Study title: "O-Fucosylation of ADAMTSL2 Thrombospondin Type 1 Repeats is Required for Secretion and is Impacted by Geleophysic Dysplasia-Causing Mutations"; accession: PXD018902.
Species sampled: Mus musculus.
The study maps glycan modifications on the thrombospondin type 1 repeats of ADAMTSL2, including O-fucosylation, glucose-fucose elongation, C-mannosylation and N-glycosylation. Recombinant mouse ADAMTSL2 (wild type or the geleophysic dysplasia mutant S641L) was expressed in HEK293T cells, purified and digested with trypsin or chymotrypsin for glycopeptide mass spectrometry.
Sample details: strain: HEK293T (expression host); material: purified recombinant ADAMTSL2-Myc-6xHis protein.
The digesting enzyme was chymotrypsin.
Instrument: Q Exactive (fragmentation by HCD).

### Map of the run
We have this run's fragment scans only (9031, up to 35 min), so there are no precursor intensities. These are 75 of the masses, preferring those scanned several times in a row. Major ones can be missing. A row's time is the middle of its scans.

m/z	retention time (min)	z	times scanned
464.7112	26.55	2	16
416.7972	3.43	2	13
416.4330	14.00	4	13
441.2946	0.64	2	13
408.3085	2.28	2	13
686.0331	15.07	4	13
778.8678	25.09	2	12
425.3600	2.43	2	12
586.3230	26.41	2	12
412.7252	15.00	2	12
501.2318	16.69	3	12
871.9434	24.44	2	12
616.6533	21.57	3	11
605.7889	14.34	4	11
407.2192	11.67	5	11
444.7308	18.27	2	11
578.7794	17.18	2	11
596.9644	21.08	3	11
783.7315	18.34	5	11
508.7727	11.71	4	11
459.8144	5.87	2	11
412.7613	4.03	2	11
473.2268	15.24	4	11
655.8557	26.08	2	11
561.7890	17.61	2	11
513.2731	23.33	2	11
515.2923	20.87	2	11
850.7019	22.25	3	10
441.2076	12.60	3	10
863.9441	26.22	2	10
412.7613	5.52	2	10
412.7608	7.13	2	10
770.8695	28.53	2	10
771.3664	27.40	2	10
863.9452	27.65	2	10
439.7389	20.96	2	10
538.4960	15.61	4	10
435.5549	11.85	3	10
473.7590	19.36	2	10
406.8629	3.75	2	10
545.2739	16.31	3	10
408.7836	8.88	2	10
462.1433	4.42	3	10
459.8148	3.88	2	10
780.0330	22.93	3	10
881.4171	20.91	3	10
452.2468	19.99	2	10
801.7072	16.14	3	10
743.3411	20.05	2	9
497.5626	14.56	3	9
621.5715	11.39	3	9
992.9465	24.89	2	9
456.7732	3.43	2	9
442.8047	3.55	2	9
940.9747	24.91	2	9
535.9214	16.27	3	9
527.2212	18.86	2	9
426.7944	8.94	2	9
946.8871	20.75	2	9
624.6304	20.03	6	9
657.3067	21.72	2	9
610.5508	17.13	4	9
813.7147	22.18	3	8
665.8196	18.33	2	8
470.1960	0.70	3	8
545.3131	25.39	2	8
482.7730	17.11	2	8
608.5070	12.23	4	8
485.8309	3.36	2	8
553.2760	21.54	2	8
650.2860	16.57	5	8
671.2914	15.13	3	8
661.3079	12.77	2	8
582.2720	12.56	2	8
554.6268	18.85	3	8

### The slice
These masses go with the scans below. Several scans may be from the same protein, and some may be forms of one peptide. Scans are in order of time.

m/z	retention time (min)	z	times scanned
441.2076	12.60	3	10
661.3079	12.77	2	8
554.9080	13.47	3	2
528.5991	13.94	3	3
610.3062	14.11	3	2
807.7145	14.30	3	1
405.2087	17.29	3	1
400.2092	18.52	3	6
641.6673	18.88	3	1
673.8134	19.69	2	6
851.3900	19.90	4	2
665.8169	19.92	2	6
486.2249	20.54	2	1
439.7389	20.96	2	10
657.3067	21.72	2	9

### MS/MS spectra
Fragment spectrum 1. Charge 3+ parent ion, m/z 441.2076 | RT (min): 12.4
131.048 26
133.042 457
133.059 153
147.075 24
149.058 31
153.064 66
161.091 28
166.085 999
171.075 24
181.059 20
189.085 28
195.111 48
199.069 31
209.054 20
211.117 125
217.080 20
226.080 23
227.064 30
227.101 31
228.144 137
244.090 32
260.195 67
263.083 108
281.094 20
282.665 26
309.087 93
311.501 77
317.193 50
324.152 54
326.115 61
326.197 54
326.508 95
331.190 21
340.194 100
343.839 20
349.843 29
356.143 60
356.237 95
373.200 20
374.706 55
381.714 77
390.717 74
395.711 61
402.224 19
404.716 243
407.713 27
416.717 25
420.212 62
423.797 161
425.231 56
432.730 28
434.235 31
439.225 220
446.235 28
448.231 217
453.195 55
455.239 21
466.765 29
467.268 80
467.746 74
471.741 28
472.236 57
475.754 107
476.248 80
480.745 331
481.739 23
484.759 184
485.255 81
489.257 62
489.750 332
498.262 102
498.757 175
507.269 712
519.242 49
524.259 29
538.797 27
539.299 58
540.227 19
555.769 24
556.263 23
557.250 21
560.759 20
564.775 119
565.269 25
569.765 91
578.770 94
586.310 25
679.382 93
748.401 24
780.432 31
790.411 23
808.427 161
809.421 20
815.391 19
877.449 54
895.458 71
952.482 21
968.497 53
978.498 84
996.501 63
Assigned peaks: y1 +F = 166.085 | y2 +C(+57.02) = 326.115 | b2 +AR = 228.144 | b3 +K = 356.237 | b6 +PPE = 679.382 | b6 2+ = 340.194 | b7 +E = 808.427 | b7 2+ = 404.716 | b8 +S = 895.458 | b8 2+ = 448.231 | b9 +T = 996.501 | b9 2+ = 498.757 | b10 2+ +C(+57.02) = 578.770 | b2-NH3 = 211.117 | b6-H2O 2+ = 331.190 | b7-H2O = 790.411 | b7-H2O 2+ = 395.711 | b8-H2O = 877.449 | b8-H2O 2+ = 439.225 | b9-H2O = 978.498 | b9-H2O 2+ = 489.750 | b10-H2O 2+ = 569.765 | a7 = 780.432 | int. ST-CO = 161.091 | int. ST-H2O = 171.075 | int. ST = 189.085 | int. PP = 195.111 | int. ES-H2O = 199.069 | int. ES = 217.080 | int. PE = 227.101 | int. PPE = 324.152 | int. PEE = 356.143 | int. PPEE = 453.195 | int. PPEES = 540.227 | immonium C(cam) = 133.042
Proposed sequence: ARKPPEESTC(+57.02)F (very high)
From: ADAMTS-like protein 2 (Adamtsl2, Q7TSK7)

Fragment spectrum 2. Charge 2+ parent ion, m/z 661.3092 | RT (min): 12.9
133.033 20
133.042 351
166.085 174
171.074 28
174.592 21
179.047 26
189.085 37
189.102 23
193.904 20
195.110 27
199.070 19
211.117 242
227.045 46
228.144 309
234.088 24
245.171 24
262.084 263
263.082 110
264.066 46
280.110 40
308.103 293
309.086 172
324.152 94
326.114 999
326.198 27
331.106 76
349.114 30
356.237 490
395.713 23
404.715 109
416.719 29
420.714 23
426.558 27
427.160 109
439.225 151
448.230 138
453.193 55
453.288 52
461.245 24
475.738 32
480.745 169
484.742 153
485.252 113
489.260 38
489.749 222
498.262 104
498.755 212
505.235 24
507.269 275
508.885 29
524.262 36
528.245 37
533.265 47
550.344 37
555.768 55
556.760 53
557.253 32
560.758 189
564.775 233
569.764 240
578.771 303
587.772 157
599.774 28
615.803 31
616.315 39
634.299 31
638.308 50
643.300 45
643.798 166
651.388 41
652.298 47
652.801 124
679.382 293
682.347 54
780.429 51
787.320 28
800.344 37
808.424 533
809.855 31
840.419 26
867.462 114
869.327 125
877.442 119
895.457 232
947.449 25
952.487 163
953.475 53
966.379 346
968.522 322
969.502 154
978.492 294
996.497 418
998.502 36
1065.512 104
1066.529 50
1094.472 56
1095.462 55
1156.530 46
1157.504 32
The same neutral mass as scan 1, at another charge. The peaks in common include scan 1's b7 2+, b8, b8 2+, b9, b9 2+, b10 2+, y1 and y2.
Assigned peaks: y1 +F = 166.085 | y2 +C(+57.02) = 326.114 | y3 +T = 427.160 | y7 = 869.327 | y8 +P = 966.379 | y9 +K = 1094.472 | b2 +AR = 228.144 | b3 +K = 356.237 | b4 +P = 453.288 | b5 +P = 550.344 | b6 +E = 679.382 | b7 +E = 808.424 | b7 2+ = 404.715 | b8 +S = 895.457 | b8 2+ = 448.230 | b9 +T = 996.497 | b9 2+ = 498.755 | b10 +C(+57.02) = 1156.530 | b10 2+ = 578.771 | y2-H2O = 308.103 | b2-NH3 = 211.117 | b7-H2O 2+ = 395.713 | b8-H2O = 877.442 | b8-H2O 2+ = 439.225 | b9-H2O = 978.492 | b9-H2O 2+ = 489.749 | b10-H2O 2+ = 569.764 | a6 = 651.388 | a7 = 780.429 | a8 = 867.462 | precursor-H2O 2+ = 652.298 | precursor-NH3 2+ = 652.801 | int. ST-H2O = 171.074 | int. ST = 189.085 | int. PP = 195.110 | int. TC(+57.02)-CO = 234.088 | int. TC(+57.02) = 262.084 | int. PPE = 324.152 | int. STC(+57.02)-H2O = 331.106 | int. STC(+57.02) = 349.114 | int. PPEE = 453.193 | immonium C(cam) = 133.042
Proposed sequence: ARKPPEESTC(+57.02)F (very high)
From: ADAMTS-like protein 2 (Adamtsl2, Q7TSK7)

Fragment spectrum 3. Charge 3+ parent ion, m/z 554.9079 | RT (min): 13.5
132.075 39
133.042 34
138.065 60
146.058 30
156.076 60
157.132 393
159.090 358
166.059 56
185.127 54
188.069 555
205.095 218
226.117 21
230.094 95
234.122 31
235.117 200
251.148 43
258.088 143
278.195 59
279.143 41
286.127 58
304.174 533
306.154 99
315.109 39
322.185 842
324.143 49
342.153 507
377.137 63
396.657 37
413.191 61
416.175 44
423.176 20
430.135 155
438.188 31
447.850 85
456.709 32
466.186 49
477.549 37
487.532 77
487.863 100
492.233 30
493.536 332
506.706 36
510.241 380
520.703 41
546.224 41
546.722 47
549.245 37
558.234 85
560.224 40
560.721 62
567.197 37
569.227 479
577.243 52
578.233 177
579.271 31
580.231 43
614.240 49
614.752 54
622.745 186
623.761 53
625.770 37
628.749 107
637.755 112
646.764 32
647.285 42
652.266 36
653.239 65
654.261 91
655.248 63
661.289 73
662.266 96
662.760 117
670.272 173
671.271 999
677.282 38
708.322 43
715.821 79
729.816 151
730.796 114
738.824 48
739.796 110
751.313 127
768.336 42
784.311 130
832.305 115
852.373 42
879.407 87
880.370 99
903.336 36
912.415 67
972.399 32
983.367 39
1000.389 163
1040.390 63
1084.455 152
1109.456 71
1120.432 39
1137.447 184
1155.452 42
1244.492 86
Assigned peaks: y1 +W = 205.095 | y2 +H = 342.153 | y3 +A = 413.191 | y4 +P = 510.241 | y5 +C(+57.02) = 670.272 | y6 +N = 784.311 | y7 +K = 912.415 | y7 2+ = 456.709 | y9 +GD = 1084.455 | y10 +C(+57.02) = 1244.492 | y10 2+ = 622.745 | y11 2+ +P = 671.271 | y11 3+ = 447.850 | y12 2+ +H = 739.796 | y12 3+ = 493.536 | b2 +AI = 185.127 | b3 +H = 322.185 | b5 +PC(+57.02) = 579.271 | b7 +GD = 751.313 | b8 +K = 879.407 | b10 2+ +NC(+57.02) = 577.243 | b11 2+ +P = 625.770 | b12 2+ +A = 661.289 | b13 2+ +H = 729.816 | y2-H2O = 324.143 | y4-H2O = 492.233 | y11-H2O 2+ = 662.266 | y11-NH3 2+ = 662.760 | y12-H2O 2+ = 730.796 | b3-H2O = 304.174 | a2 = 157.132 | int. PC(+57.02)-CO = 230.094 | int. HP = 235.117 | int. IH = 251.148 | int. PC(+57.02) = 258.088 | int. PAH = 306.154 | int. PC(+57.02)G = 315.109 | int. PC(+57.02)GD = 430.135 | int. C(+57.02)PAH = 466.186 | immonium C(cam) = 133.042 | immonium W = 159.090
Proposed sequence: AIHPC(+57.02)GDKNC(+57.02)PAHW (very high)
From: ADAMTS-like protein 2 (Adamtsl2, Q7TSK7)

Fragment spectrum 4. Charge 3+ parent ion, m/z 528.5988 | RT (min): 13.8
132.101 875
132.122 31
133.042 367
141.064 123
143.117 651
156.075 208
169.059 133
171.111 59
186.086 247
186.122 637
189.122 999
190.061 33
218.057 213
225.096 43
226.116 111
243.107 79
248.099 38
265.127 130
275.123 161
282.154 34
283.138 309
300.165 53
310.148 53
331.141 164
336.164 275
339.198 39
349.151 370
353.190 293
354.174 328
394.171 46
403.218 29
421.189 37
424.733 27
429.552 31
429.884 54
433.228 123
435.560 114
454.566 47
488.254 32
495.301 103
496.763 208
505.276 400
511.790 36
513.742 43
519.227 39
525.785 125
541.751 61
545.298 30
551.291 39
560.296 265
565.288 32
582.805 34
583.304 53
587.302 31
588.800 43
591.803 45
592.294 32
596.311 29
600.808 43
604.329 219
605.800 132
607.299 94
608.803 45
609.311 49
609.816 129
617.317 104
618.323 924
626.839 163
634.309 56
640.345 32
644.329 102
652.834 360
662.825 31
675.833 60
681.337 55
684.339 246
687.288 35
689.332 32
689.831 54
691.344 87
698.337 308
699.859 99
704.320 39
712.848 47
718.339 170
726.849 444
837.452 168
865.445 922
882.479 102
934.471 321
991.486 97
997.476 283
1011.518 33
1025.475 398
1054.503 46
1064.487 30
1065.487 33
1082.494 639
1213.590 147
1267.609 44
Assigned peaks: y1 +L = 132.101 | y2 +G = 189.122 | y3 +C(+57.02) = 349.151 | y11 = 1213.590 | y11 2+ = 607.299 | y13 2+ +GK = 699.859 | b2 +AN = 186.086 | b3 +G = 243.107 | b6 +KPQ = 596.311 | b10 2+ = 505.276 | b12 2+ +PE = 618.323 | b13 2+ +C(+57.02) = 698.337 | b14 2+ +G = 726.849 | y2-H2O = 171.111 | y3-H2O = 331.141 | y13-NH3 2+ = 691.344 | b2-NH3 = 169.059 | b3-H2O = 225.096 | b4-H2O = 353.190 | b4-NH3 = 354.174 | b5-NH3 2+ = 226.116 | b8-NH3 2+ = 424.733 | b10-NH3 2+ = 496.763 | b12-NH3 2+ = 609.816 | b13-H2O 2+ = 689.332 | b13-NH3 2+ = 689.831 | b14-NH3 2+ = 718.339 | int. GK = 186.122 | int. C(+57.02)G-CO = 190.061 | int. C(+57.02)G = 218.057 | int. NGK = 300.165 | int. PQI = 339.198 | int. PQIR = 495.301 | immonium C(cam) = 133.042
Proposed sequence: ANGKPQIRSGPEC(+57.02)GL (very high)
From: ADAMTS-like protein 2 (Adamtsl2, Q7TSK7)

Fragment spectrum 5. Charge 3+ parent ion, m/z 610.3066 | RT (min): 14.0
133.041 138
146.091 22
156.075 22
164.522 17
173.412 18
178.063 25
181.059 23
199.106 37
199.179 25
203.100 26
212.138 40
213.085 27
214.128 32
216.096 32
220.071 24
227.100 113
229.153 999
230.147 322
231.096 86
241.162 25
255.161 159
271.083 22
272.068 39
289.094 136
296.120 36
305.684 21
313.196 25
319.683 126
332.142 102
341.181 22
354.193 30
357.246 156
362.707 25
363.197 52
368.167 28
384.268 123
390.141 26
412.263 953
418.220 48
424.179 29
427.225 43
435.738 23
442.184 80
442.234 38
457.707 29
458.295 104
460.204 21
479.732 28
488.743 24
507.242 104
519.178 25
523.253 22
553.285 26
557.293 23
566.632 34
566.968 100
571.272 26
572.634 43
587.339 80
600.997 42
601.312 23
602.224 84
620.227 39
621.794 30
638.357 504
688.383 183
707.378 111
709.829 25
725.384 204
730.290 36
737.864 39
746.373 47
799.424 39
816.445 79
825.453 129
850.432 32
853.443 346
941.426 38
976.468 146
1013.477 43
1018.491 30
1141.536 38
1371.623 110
Assigned peaks: y2 +PL = 229.153 | y3 +K = 357.246 | y4 +T = 458.295 | y5 +E = 587.339 | y6 +T = 688.383 | y7 +Q = 816.445 | y8 +C(+57.02) = 976.468 | y8 2+ = 488.743 | b2 +GR = 214.128 | b3 +V = 313.196 | b4 +V = 412.263 | b5 2+ +P = 255.161 | b6 +E = 638.357 | b6 2+ = 319.683 | b7 +S = 725.384 | b7 2+ = 363.197 | b8 +Q = 853.443 | b8 2+ = 427.225 | b9 +C(+57.02) = 1013.477 | b9 2+ = 507.242 | b10 +Q = 1141.536 | b10 2+ = 571.272 | b11 2+ +T = 621.794 | b12 +E = 1371.623 | y7-NH3 = 799.424 | y8-H2O 2+ = 479.732 | b7-H2O = 707.378 | b7-H2O 2+ = 354.193 | b8-H2O 2+ = 418.220 | a4 = 384.268 | a8 = 825.453 | int. PE-CO = 199.106 | int. TE-CO = 203.100 | int. TK-H2O = 212.138 | int. TE-H2O = 213.085 | int. SQ = 216.096 | int. PE = 227.100 | int. TK = 230.147 | int. TE = 231.096 | int. QC(+57.02) = 289.094 | int. TET = 332.142 | int. C(+57.02)QT = 390.141 | immonium C(cam) = 133.041
Proposed sequence: GRVVPESQC(+57.02)QTETKPL (very high)
From: ADAMTS-like protein 2 (Adamtsl2, Q7TSK7)

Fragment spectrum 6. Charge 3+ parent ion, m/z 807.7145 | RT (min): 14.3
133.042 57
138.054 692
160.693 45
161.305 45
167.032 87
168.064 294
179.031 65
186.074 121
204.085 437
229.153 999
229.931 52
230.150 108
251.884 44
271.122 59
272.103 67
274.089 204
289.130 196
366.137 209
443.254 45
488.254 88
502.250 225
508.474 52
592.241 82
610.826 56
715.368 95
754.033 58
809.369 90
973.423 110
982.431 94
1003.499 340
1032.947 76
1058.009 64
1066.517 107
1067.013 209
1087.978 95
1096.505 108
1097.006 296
Assigned peaks: y2 +PL = 229.153 | y19 2+ = 1066.517 | b2 +C(+57.02)K = 289.130 | b5 +TSD = 592.241 | b9 = 1003.499 | b9 2+ = 502.250 | b19 2+ = 1096.505 | y19-NH3 2+ = 1058.009 | b2-H2O = 271.122 | b2-NH3 = 272.103 | b17-NH3 2+ = 973.423 | b19-NH3 2+ = 1087.978 | a1 = 133.042 | int. KT = 230.150 | y19 2+ isotope = 1067.013 | b19 2+ isotope = 1097.006
Proposed sequence: C(+57.02)KTSDGRVVPESQC(+57.02)QTETKPL via the M+1 peak (very low); C(+57.02)KTSDGRVVPESQC(+57.02)Q(+0.98)TETKPL (very low); C(+57.02)KTSDGRVVPESQ(+0.98)C(+57.02)QTETKPL (very low)
From: ADAMTS-like protein 2 (Adamtsl2, Q7TSK7), if the peptide is right

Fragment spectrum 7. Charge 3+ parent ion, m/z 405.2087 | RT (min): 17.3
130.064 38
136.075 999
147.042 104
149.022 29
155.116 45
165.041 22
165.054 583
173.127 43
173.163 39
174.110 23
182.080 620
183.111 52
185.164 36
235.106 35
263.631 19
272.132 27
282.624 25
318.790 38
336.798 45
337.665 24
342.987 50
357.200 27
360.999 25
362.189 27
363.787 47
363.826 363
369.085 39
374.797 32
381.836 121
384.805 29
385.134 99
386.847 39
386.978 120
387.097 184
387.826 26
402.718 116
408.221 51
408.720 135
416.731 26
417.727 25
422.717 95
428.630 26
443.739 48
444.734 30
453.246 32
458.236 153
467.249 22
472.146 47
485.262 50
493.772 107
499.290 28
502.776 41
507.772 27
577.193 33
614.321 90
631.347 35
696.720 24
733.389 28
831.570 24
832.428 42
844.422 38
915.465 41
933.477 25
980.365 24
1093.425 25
Assigned peaks: y1 +Y = 182.080 | b2 +DR = 272.132 | b4 +VK = 499.290 | b5 +D = 614.321 | b7 +FA = 832.428 | b8 +T = 933.477 | b8 2+ = 467.249 | b8-H2O = 915.465 | b8-H2O 2+ = 458.236 | b9-H2O 2+ = 507.772 | immonium Y = 136.075
Proposed sequence: DRVKDFATVY (very high)
From: Apolipoprotein A-I (APOA1, P15497, Bos taurus), a common contaminant

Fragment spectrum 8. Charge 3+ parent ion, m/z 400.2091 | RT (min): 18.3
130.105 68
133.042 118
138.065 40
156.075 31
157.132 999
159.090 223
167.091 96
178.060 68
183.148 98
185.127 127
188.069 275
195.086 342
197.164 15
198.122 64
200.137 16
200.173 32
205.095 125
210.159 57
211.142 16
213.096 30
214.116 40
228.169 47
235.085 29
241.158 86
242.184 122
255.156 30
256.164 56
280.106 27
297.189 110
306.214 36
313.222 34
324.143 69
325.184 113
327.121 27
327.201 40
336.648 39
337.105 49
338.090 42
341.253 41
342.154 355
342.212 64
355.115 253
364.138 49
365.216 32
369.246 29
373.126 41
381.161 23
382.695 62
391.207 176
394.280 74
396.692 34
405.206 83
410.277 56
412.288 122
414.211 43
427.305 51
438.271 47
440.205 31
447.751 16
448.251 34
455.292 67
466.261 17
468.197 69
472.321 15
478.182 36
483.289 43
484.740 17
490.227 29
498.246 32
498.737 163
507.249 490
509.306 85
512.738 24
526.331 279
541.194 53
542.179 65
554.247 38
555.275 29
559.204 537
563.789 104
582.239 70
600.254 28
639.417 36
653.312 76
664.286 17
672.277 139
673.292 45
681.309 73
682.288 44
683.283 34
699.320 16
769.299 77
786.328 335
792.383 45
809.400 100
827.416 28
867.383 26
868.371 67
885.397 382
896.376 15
Assigned peaks: y1 +W = 205.095 | y2 +H = 342.154 | y4 +C(+57.02)G = 559.204 | y4 2+ = 280.106 | y5 2+ +L = 336.648 | y6 +N = 786.328 | y7 +V = 885.397 | y8 2+ +K = 507.249 | y9 2+ +I = 563.789 | b2 +AI = 185.127 | b3 +K = 313.222 | b4 +V = 412.288 | b5 +N = 526.331 | b6 +L = 639.417 | y2-H2O = 324.143 | y3-H2O = 381.161 | y4-H2O = 541.194 | y6-NH3 = 769.299 | y7-NH3 = 868.371 | y8-NH3 2+ = 498.737 | y9-NH3 2+ = 555.275 | b4-H2O = 394.280 | b5-NH3 = 509.306 | b5-NH3 2+ = 255.156 | a2 = 157.132 | int. GH-CO = 167.091 | int. GH = 195.086 | int. KV-CO = 200.173 | int. VN = 214.116 | int. KV = 228.169 | int. IK = 242.184 | int. VNL = 327.201 | int. IKV = 341.253 | int. KVN = 342.212 | int. C(+57.02)GH = 355.115 | int. IKVN = 455.292 | int. LC(+57.02)GH = 468.197 | immonium C(cam) = 133.042 | immonium W = 159.090
Proposed sequence: AIKVNLC(+57.02)GHW via the M+1 peak (very high)
From: ADAMTS-like protein 2 (Adamtsl2, Q7TSK7)

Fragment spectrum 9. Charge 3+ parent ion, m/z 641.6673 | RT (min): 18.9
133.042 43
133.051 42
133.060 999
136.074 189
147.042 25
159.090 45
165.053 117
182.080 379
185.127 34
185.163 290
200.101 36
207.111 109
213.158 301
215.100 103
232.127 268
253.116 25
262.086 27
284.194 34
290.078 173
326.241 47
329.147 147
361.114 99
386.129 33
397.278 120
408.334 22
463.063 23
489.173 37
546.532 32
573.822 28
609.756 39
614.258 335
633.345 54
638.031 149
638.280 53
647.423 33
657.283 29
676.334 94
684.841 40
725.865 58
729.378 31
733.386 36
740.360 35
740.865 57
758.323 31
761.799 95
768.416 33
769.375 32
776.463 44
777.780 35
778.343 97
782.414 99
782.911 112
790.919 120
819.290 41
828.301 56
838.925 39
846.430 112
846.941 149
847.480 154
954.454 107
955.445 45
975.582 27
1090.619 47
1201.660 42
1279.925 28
Assigned peaks: y1 +N = 133.060 | y2 +V = 232.127 | b2 +VL = 213.158 | b3 +I = 326.241 | b4 +A = 397.278 | b6 +LH = 647.423 | b7 +E = 776.463 | b9 +AK = 975.582 | b10 +D = 1090.619 | b14 2+ = 782.414 | b15 2+ +Q = 846.430 | y2-NH3 = 215.100 | a2 = 185.163 | int. C(+57.02)EA = 361.114 | int. C(+57.02)EAQ = 489.173 | immonium C(cam) = 133.042 | b14 2+ isotope = 782.911
Proposed sequence: VLIALHEAKDIC(+57.02)EAQVN (very high)
From: Complement C3 (C3, Q2UVX4, Bos taurus), a common contaminant

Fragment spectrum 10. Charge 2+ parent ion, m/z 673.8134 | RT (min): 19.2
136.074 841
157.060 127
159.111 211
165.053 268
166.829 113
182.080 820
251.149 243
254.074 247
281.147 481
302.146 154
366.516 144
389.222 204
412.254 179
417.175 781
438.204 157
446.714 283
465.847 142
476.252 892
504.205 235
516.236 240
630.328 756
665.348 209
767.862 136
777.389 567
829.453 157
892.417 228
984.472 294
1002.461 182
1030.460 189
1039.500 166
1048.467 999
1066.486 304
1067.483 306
Assigned peaks: y1 +Y = 182.080 | y2 +V = 281.147 | b3 +KM(+15.99)L = 389.222 | b4 +S = 476.252 | b6 +PG = 630.328 | b7 +F = 777.389 | b8 +D = 892.417 | b8 2+ = 446.714 | b10 +SS = 1066.486 | b4-CH4SO = 412.254 | b8-NH3 2+ = 438.204 | b10-H2O = 1048.467 | int. PGF = 302.146 | int. PGFD = 417.175 | int. PGFDS = 504.205 | immonium Y = 136.074 | b10 isotope = 1067.483
Proposed sequence: KM(+15.99)LSPGFDSSVY (very high)
From: ADAMTS-like protein 2 (Adamtsl2, Q7TSK7)

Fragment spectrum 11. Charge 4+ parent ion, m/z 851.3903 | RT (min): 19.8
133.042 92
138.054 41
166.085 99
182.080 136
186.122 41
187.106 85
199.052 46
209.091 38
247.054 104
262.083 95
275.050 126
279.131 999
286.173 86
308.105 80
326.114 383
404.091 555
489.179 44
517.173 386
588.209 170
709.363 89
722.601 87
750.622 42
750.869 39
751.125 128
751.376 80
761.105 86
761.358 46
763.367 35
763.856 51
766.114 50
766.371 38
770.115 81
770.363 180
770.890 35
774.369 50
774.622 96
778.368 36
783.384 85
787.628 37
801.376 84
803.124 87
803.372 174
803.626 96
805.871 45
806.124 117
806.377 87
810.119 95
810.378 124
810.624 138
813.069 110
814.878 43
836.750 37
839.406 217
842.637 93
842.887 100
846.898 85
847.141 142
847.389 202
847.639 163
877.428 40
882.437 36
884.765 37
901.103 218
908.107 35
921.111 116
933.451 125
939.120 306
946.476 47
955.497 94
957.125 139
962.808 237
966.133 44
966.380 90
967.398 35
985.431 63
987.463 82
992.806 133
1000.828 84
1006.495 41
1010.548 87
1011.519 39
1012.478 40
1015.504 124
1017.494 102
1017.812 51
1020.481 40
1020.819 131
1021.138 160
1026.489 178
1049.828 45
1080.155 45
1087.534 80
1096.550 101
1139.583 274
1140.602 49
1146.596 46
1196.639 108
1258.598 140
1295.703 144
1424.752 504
Assigned peaks: y1 +F = 166.085 | y2 +C(+57.02) = 326.114 | y8 = 966.380 | y22 2+ = 1258.598 | y22 3+ = 839.406 | y24 3+ +GK = 901.103 | y25 3+ +N = 939.120 | y26 3+ +A = 962.808 | y27 4+ +L = 750.622 | b2 +C(+39.99)M = 275.050 | b3 +E = 404.091 | b4 +L = 517.173 | b5 +A = 588.209 | b14 2+ = 763.367 | b21 3+ = 770.363 | b22 3+ +K = 813.069 | b27 3+ = 992.806 | b28 3+ +T = 1026.489 | y2-H2O = 308.105 | b9-NH3 = 967.398 | b15-NH3 2+ = 803.372 | a2 = 247.054 | a4 = 489.179 | precursor-H2O 4+ = 846.898 | precursor-NH3 4+ = 847.141 | immonium C(cam) = 133.042 | y27 4+ isotope = 750.869 | y27 4+ 2nd isotope = 751.125 | y27 4+ 3rd isotope = 751.376 | precursor-NH3 4+ isotope = 847.389 | precursor-NH3 4+ 2nd isotope = 847.639
Proposed sequence: C(+39.99)MELANGKPQIRSGPEC(+57.02)GLARKPPEESTC(+57.02)F (low)
From: ADAMTS-like protein 2 (Adamtsl2, Q7TSK7), if the peptide is right

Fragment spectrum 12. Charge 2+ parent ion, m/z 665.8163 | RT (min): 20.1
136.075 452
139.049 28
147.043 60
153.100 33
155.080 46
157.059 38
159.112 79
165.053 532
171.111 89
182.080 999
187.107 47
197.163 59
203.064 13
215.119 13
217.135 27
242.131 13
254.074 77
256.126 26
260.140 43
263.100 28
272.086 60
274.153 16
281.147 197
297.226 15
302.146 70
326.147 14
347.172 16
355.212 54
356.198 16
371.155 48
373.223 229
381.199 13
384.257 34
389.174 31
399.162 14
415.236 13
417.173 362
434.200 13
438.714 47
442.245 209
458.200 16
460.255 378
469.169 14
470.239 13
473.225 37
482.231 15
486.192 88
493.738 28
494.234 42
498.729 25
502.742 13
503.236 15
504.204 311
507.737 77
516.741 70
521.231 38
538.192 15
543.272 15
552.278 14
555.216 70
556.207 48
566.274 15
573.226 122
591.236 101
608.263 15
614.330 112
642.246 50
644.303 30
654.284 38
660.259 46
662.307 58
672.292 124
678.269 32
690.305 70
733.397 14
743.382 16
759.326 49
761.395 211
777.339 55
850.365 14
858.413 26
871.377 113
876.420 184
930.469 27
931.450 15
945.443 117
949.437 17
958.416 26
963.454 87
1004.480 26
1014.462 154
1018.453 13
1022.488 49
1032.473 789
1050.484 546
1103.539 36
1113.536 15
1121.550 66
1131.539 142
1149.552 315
Compared with scan 10, this peptide measures about 15.99 Da lighter. Shared peaks include scan 10's y1 and y2. Shifted by that mass: scan 10's b3 to 373.223, b4 to 460.255, b6 to 614.330, b7 to 761.395, b8 to 876.420.
Assigned peaks: y1 +Y = 182.080 | y2 +V = 281.147 | y8 = 871.377 | y9 +S = 958.416 | b2 +KM = 260.140 | b3 +L = 373.223 | b4 +S = 460.255 | b6 +PG = 614.330 | b7 +F = 761.395 | b7 2+ = 381.199 | b8 +D = 876.420 | b8 2+ = 438.714 | b9 +S = 963.454 | b9 2+ = 482.231 | b10 +S = 1050.484 | b11 +V = 1149.552 | b2-H2O = 242.131 | b3-H2O = 355.212 | b3-NH3 = 356.198 | b4-H2O = 442.245 | b7-H2O = 743.382 | b8-H2O = 858.413 | b9-H2O = 945.443 | b9-H2O 2+ = 473.225 | b10-H2O = 1032.473 | b10-H2O 2+ = 516.741 | b11-H2O = 1131.539 | b11-H2O 2+ = 566.274 | a7 = 733.397 | a10 = 1022.488 | a11 = 1121.550 | int. PG = 155.080 | int. SV-CO = 159.112 | int. SV = 187.107 | int. DS = 203.064 | int. FD = 263.100 | int. PGF = 302.146 | int. PGFD = 417.173 | int. PGFDS = 504.204 | int. PGFDSS = 591.236 | immonium Y = 136.075
Proposed sequence: KMLSPGFDSSVY (very high)
From: ADAMTS-like protein 2 (Adamtsl2, Q7TSK7)

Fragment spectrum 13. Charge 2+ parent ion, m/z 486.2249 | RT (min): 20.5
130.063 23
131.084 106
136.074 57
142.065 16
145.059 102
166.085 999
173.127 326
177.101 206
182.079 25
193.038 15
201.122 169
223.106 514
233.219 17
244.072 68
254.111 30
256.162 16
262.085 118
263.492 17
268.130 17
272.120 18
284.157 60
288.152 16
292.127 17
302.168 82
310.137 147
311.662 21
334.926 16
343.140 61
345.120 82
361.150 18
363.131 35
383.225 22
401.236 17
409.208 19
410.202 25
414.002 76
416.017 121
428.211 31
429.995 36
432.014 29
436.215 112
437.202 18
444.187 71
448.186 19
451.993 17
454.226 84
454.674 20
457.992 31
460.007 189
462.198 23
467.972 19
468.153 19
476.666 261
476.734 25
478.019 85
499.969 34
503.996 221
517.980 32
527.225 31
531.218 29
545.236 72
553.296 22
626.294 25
Assigned peaks: y1 +F = 166.085 | y2 +G = 223.106 | y3 +S = 310.137 | y4 +V = 409.208 | b2 +SI = 201.122 | b3 +T = 302.168 | b4 +C(+57.02) = 462.198 | y3-H2O = 292.127 | b3-H2O = 284.157 | b4-H2O = 444.187 | b5-H2O = 545.236 | a2 = 173.127 | int. SG = 145.059 | int. TC(+57.02)-H2O = 244.072 | int. TC(+57.02) = 262.085 | int. TVS = 288.152 | int. C(+57.02)TV-H2O = 343.140 | int. TC(+57.02)T-H2O = 345.120 | int. C(+57.02)TV = 361.150 | int. TC(+57.02)T = 363.131
Proposed sequence: SITC(+57.02)TVSGF (low); SLTC(+57.02)TVSGF (low)
These differ only by I and L, which have the same mass.
From: Ig heavy chain V region MOPC 141 (P01819) (or a close relative)

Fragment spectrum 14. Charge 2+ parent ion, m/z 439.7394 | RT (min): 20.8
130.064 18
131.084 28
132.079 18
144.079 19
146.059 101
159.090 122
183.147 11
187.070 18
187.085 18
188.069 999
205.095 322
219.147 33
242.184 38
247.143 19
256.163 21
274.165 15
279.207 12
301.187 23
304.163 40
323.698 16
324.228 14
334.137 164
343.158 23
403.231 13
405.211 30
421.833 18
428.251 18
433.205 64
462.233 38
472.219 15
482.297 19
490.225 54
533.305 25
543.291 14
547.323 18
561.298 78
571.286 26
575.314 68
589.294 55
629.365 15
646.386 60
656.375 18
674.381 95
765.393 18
Assigned peaks: y2 +EW = 334.137 | y3 +K = 462.233 | y4 +V = 561.298 | b2 +GF = 205.095 | b6 = 674.381 | y4-H2O = 543.291 | b2-H2O = 187.085 | b6-H2O = 656.375 | a6 = 646.386 | immonium W = 159.090
Proposed sequence: GFLVKEW (very high)
From: Neuronal nitric oxide synthase (NOS-I, Q9JJ30)

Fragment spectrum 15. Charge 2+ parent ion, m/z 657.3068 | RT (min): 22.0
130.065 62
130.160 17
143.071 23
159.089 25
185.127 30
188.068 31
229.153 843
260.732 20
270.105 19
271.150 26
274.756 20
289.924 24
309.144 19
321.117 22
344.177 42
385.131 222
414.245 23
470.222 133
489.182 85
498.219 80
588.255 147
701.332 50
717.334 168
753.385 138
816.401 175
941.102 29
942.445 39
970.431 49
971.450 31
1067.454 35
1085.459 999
Assigned peaks: y2 +PL = 229.153 | y3 +D = 344.177 | y6 +RGC(+57.02) = 717.334 | y7 +V = 816.401 | b3 +(-17.03)-QGT = 270.105 | b4 +D = 385.131 | b5 +I = 498.219 | b7 +VR = 753.385 | b9 +GC(+57.02) = 970.431 | b10 +D = 1085.459 | b10-H2O = 1067.454 | a5 = 470.222 | int. RGC(+57.02)D = 489.182
Proposed sequence: (-17.03)-QGTDIVRGC(+57.02)DPL (very high)
From: ADAMTS-like protein 2 (Adamtsl2, Q7TSK7)

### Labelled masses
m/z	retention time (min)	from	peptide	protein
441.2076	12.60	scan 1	ARKPPEESTC(+57.02)F	Adamtsl2
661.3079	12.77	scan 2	ARKPPEESTC(+57.02)F	Adamtsl2
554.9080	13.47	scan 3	AIHPC(+57.02)GDKNC(+57.02)PAHW	Adamtsl2
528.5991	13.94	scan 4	ANGKPQIRSGPEC(+57.02)GL	Adamtsl2
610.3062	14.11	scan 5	GRVVPESQC(+57.02)QTETKPL	Adamtsl2
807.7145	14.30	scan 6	C(+57.02)KTSDGRVVPESQC(+57.02)QTETKPL via the M+1 peak (only a guess)	Adamtsl2, if the peptide is right
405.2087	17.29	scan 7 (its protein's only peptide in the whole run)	DRVKDFATVY	APOA1 of Bos taurus, a contaminant (rests on one peptide)
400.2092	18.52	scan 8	AIKVNLC(+57.02)GHW via the M+1 peak	Adamtsl2
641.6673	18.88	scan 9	VLIALHEAKDIC(+57.02)EAQVN	C3 of Bos taurus, a contaminant
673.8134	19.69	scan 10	KM(+15.99)LSPGFDSSVY	Adamtsl2
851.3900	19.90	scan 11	C(+39.99)MELANGKPQIRSGPEC(+57.02)GLARKPPEESTC(+57.02)F (only a guess)	Adamtsl2, if the peptide is right
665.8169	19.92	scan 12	KMLSPGFDSSVY	Adamtsl2
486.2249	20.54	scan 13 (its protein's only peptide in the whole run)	SITC(+57.02)TVSGF (I or L uncertain)	Ig heavy chain V region MOPC 141 (P01819) (or a close relative) (rests on one peptide)
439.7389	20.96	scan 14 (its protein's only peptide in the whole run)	GFLVKEW	NOS-I (rests on one peptide)
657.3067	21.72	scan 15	(-17.03)-QGTDIVRGC(+57.02)DPL	Adamtsl2

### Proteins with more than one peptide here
- Scans 1, 2, 3, 4, 5, 8, 10, 12 and 15: 7 peptides of ADAMTS-like protein 2 (Adamtsl2, Q7TSK7). These scans cover residues 657-668, 775-804, 831-856, 888-899 and 933-942 of its 957 residues. Scans 6 and 11 may belong here too.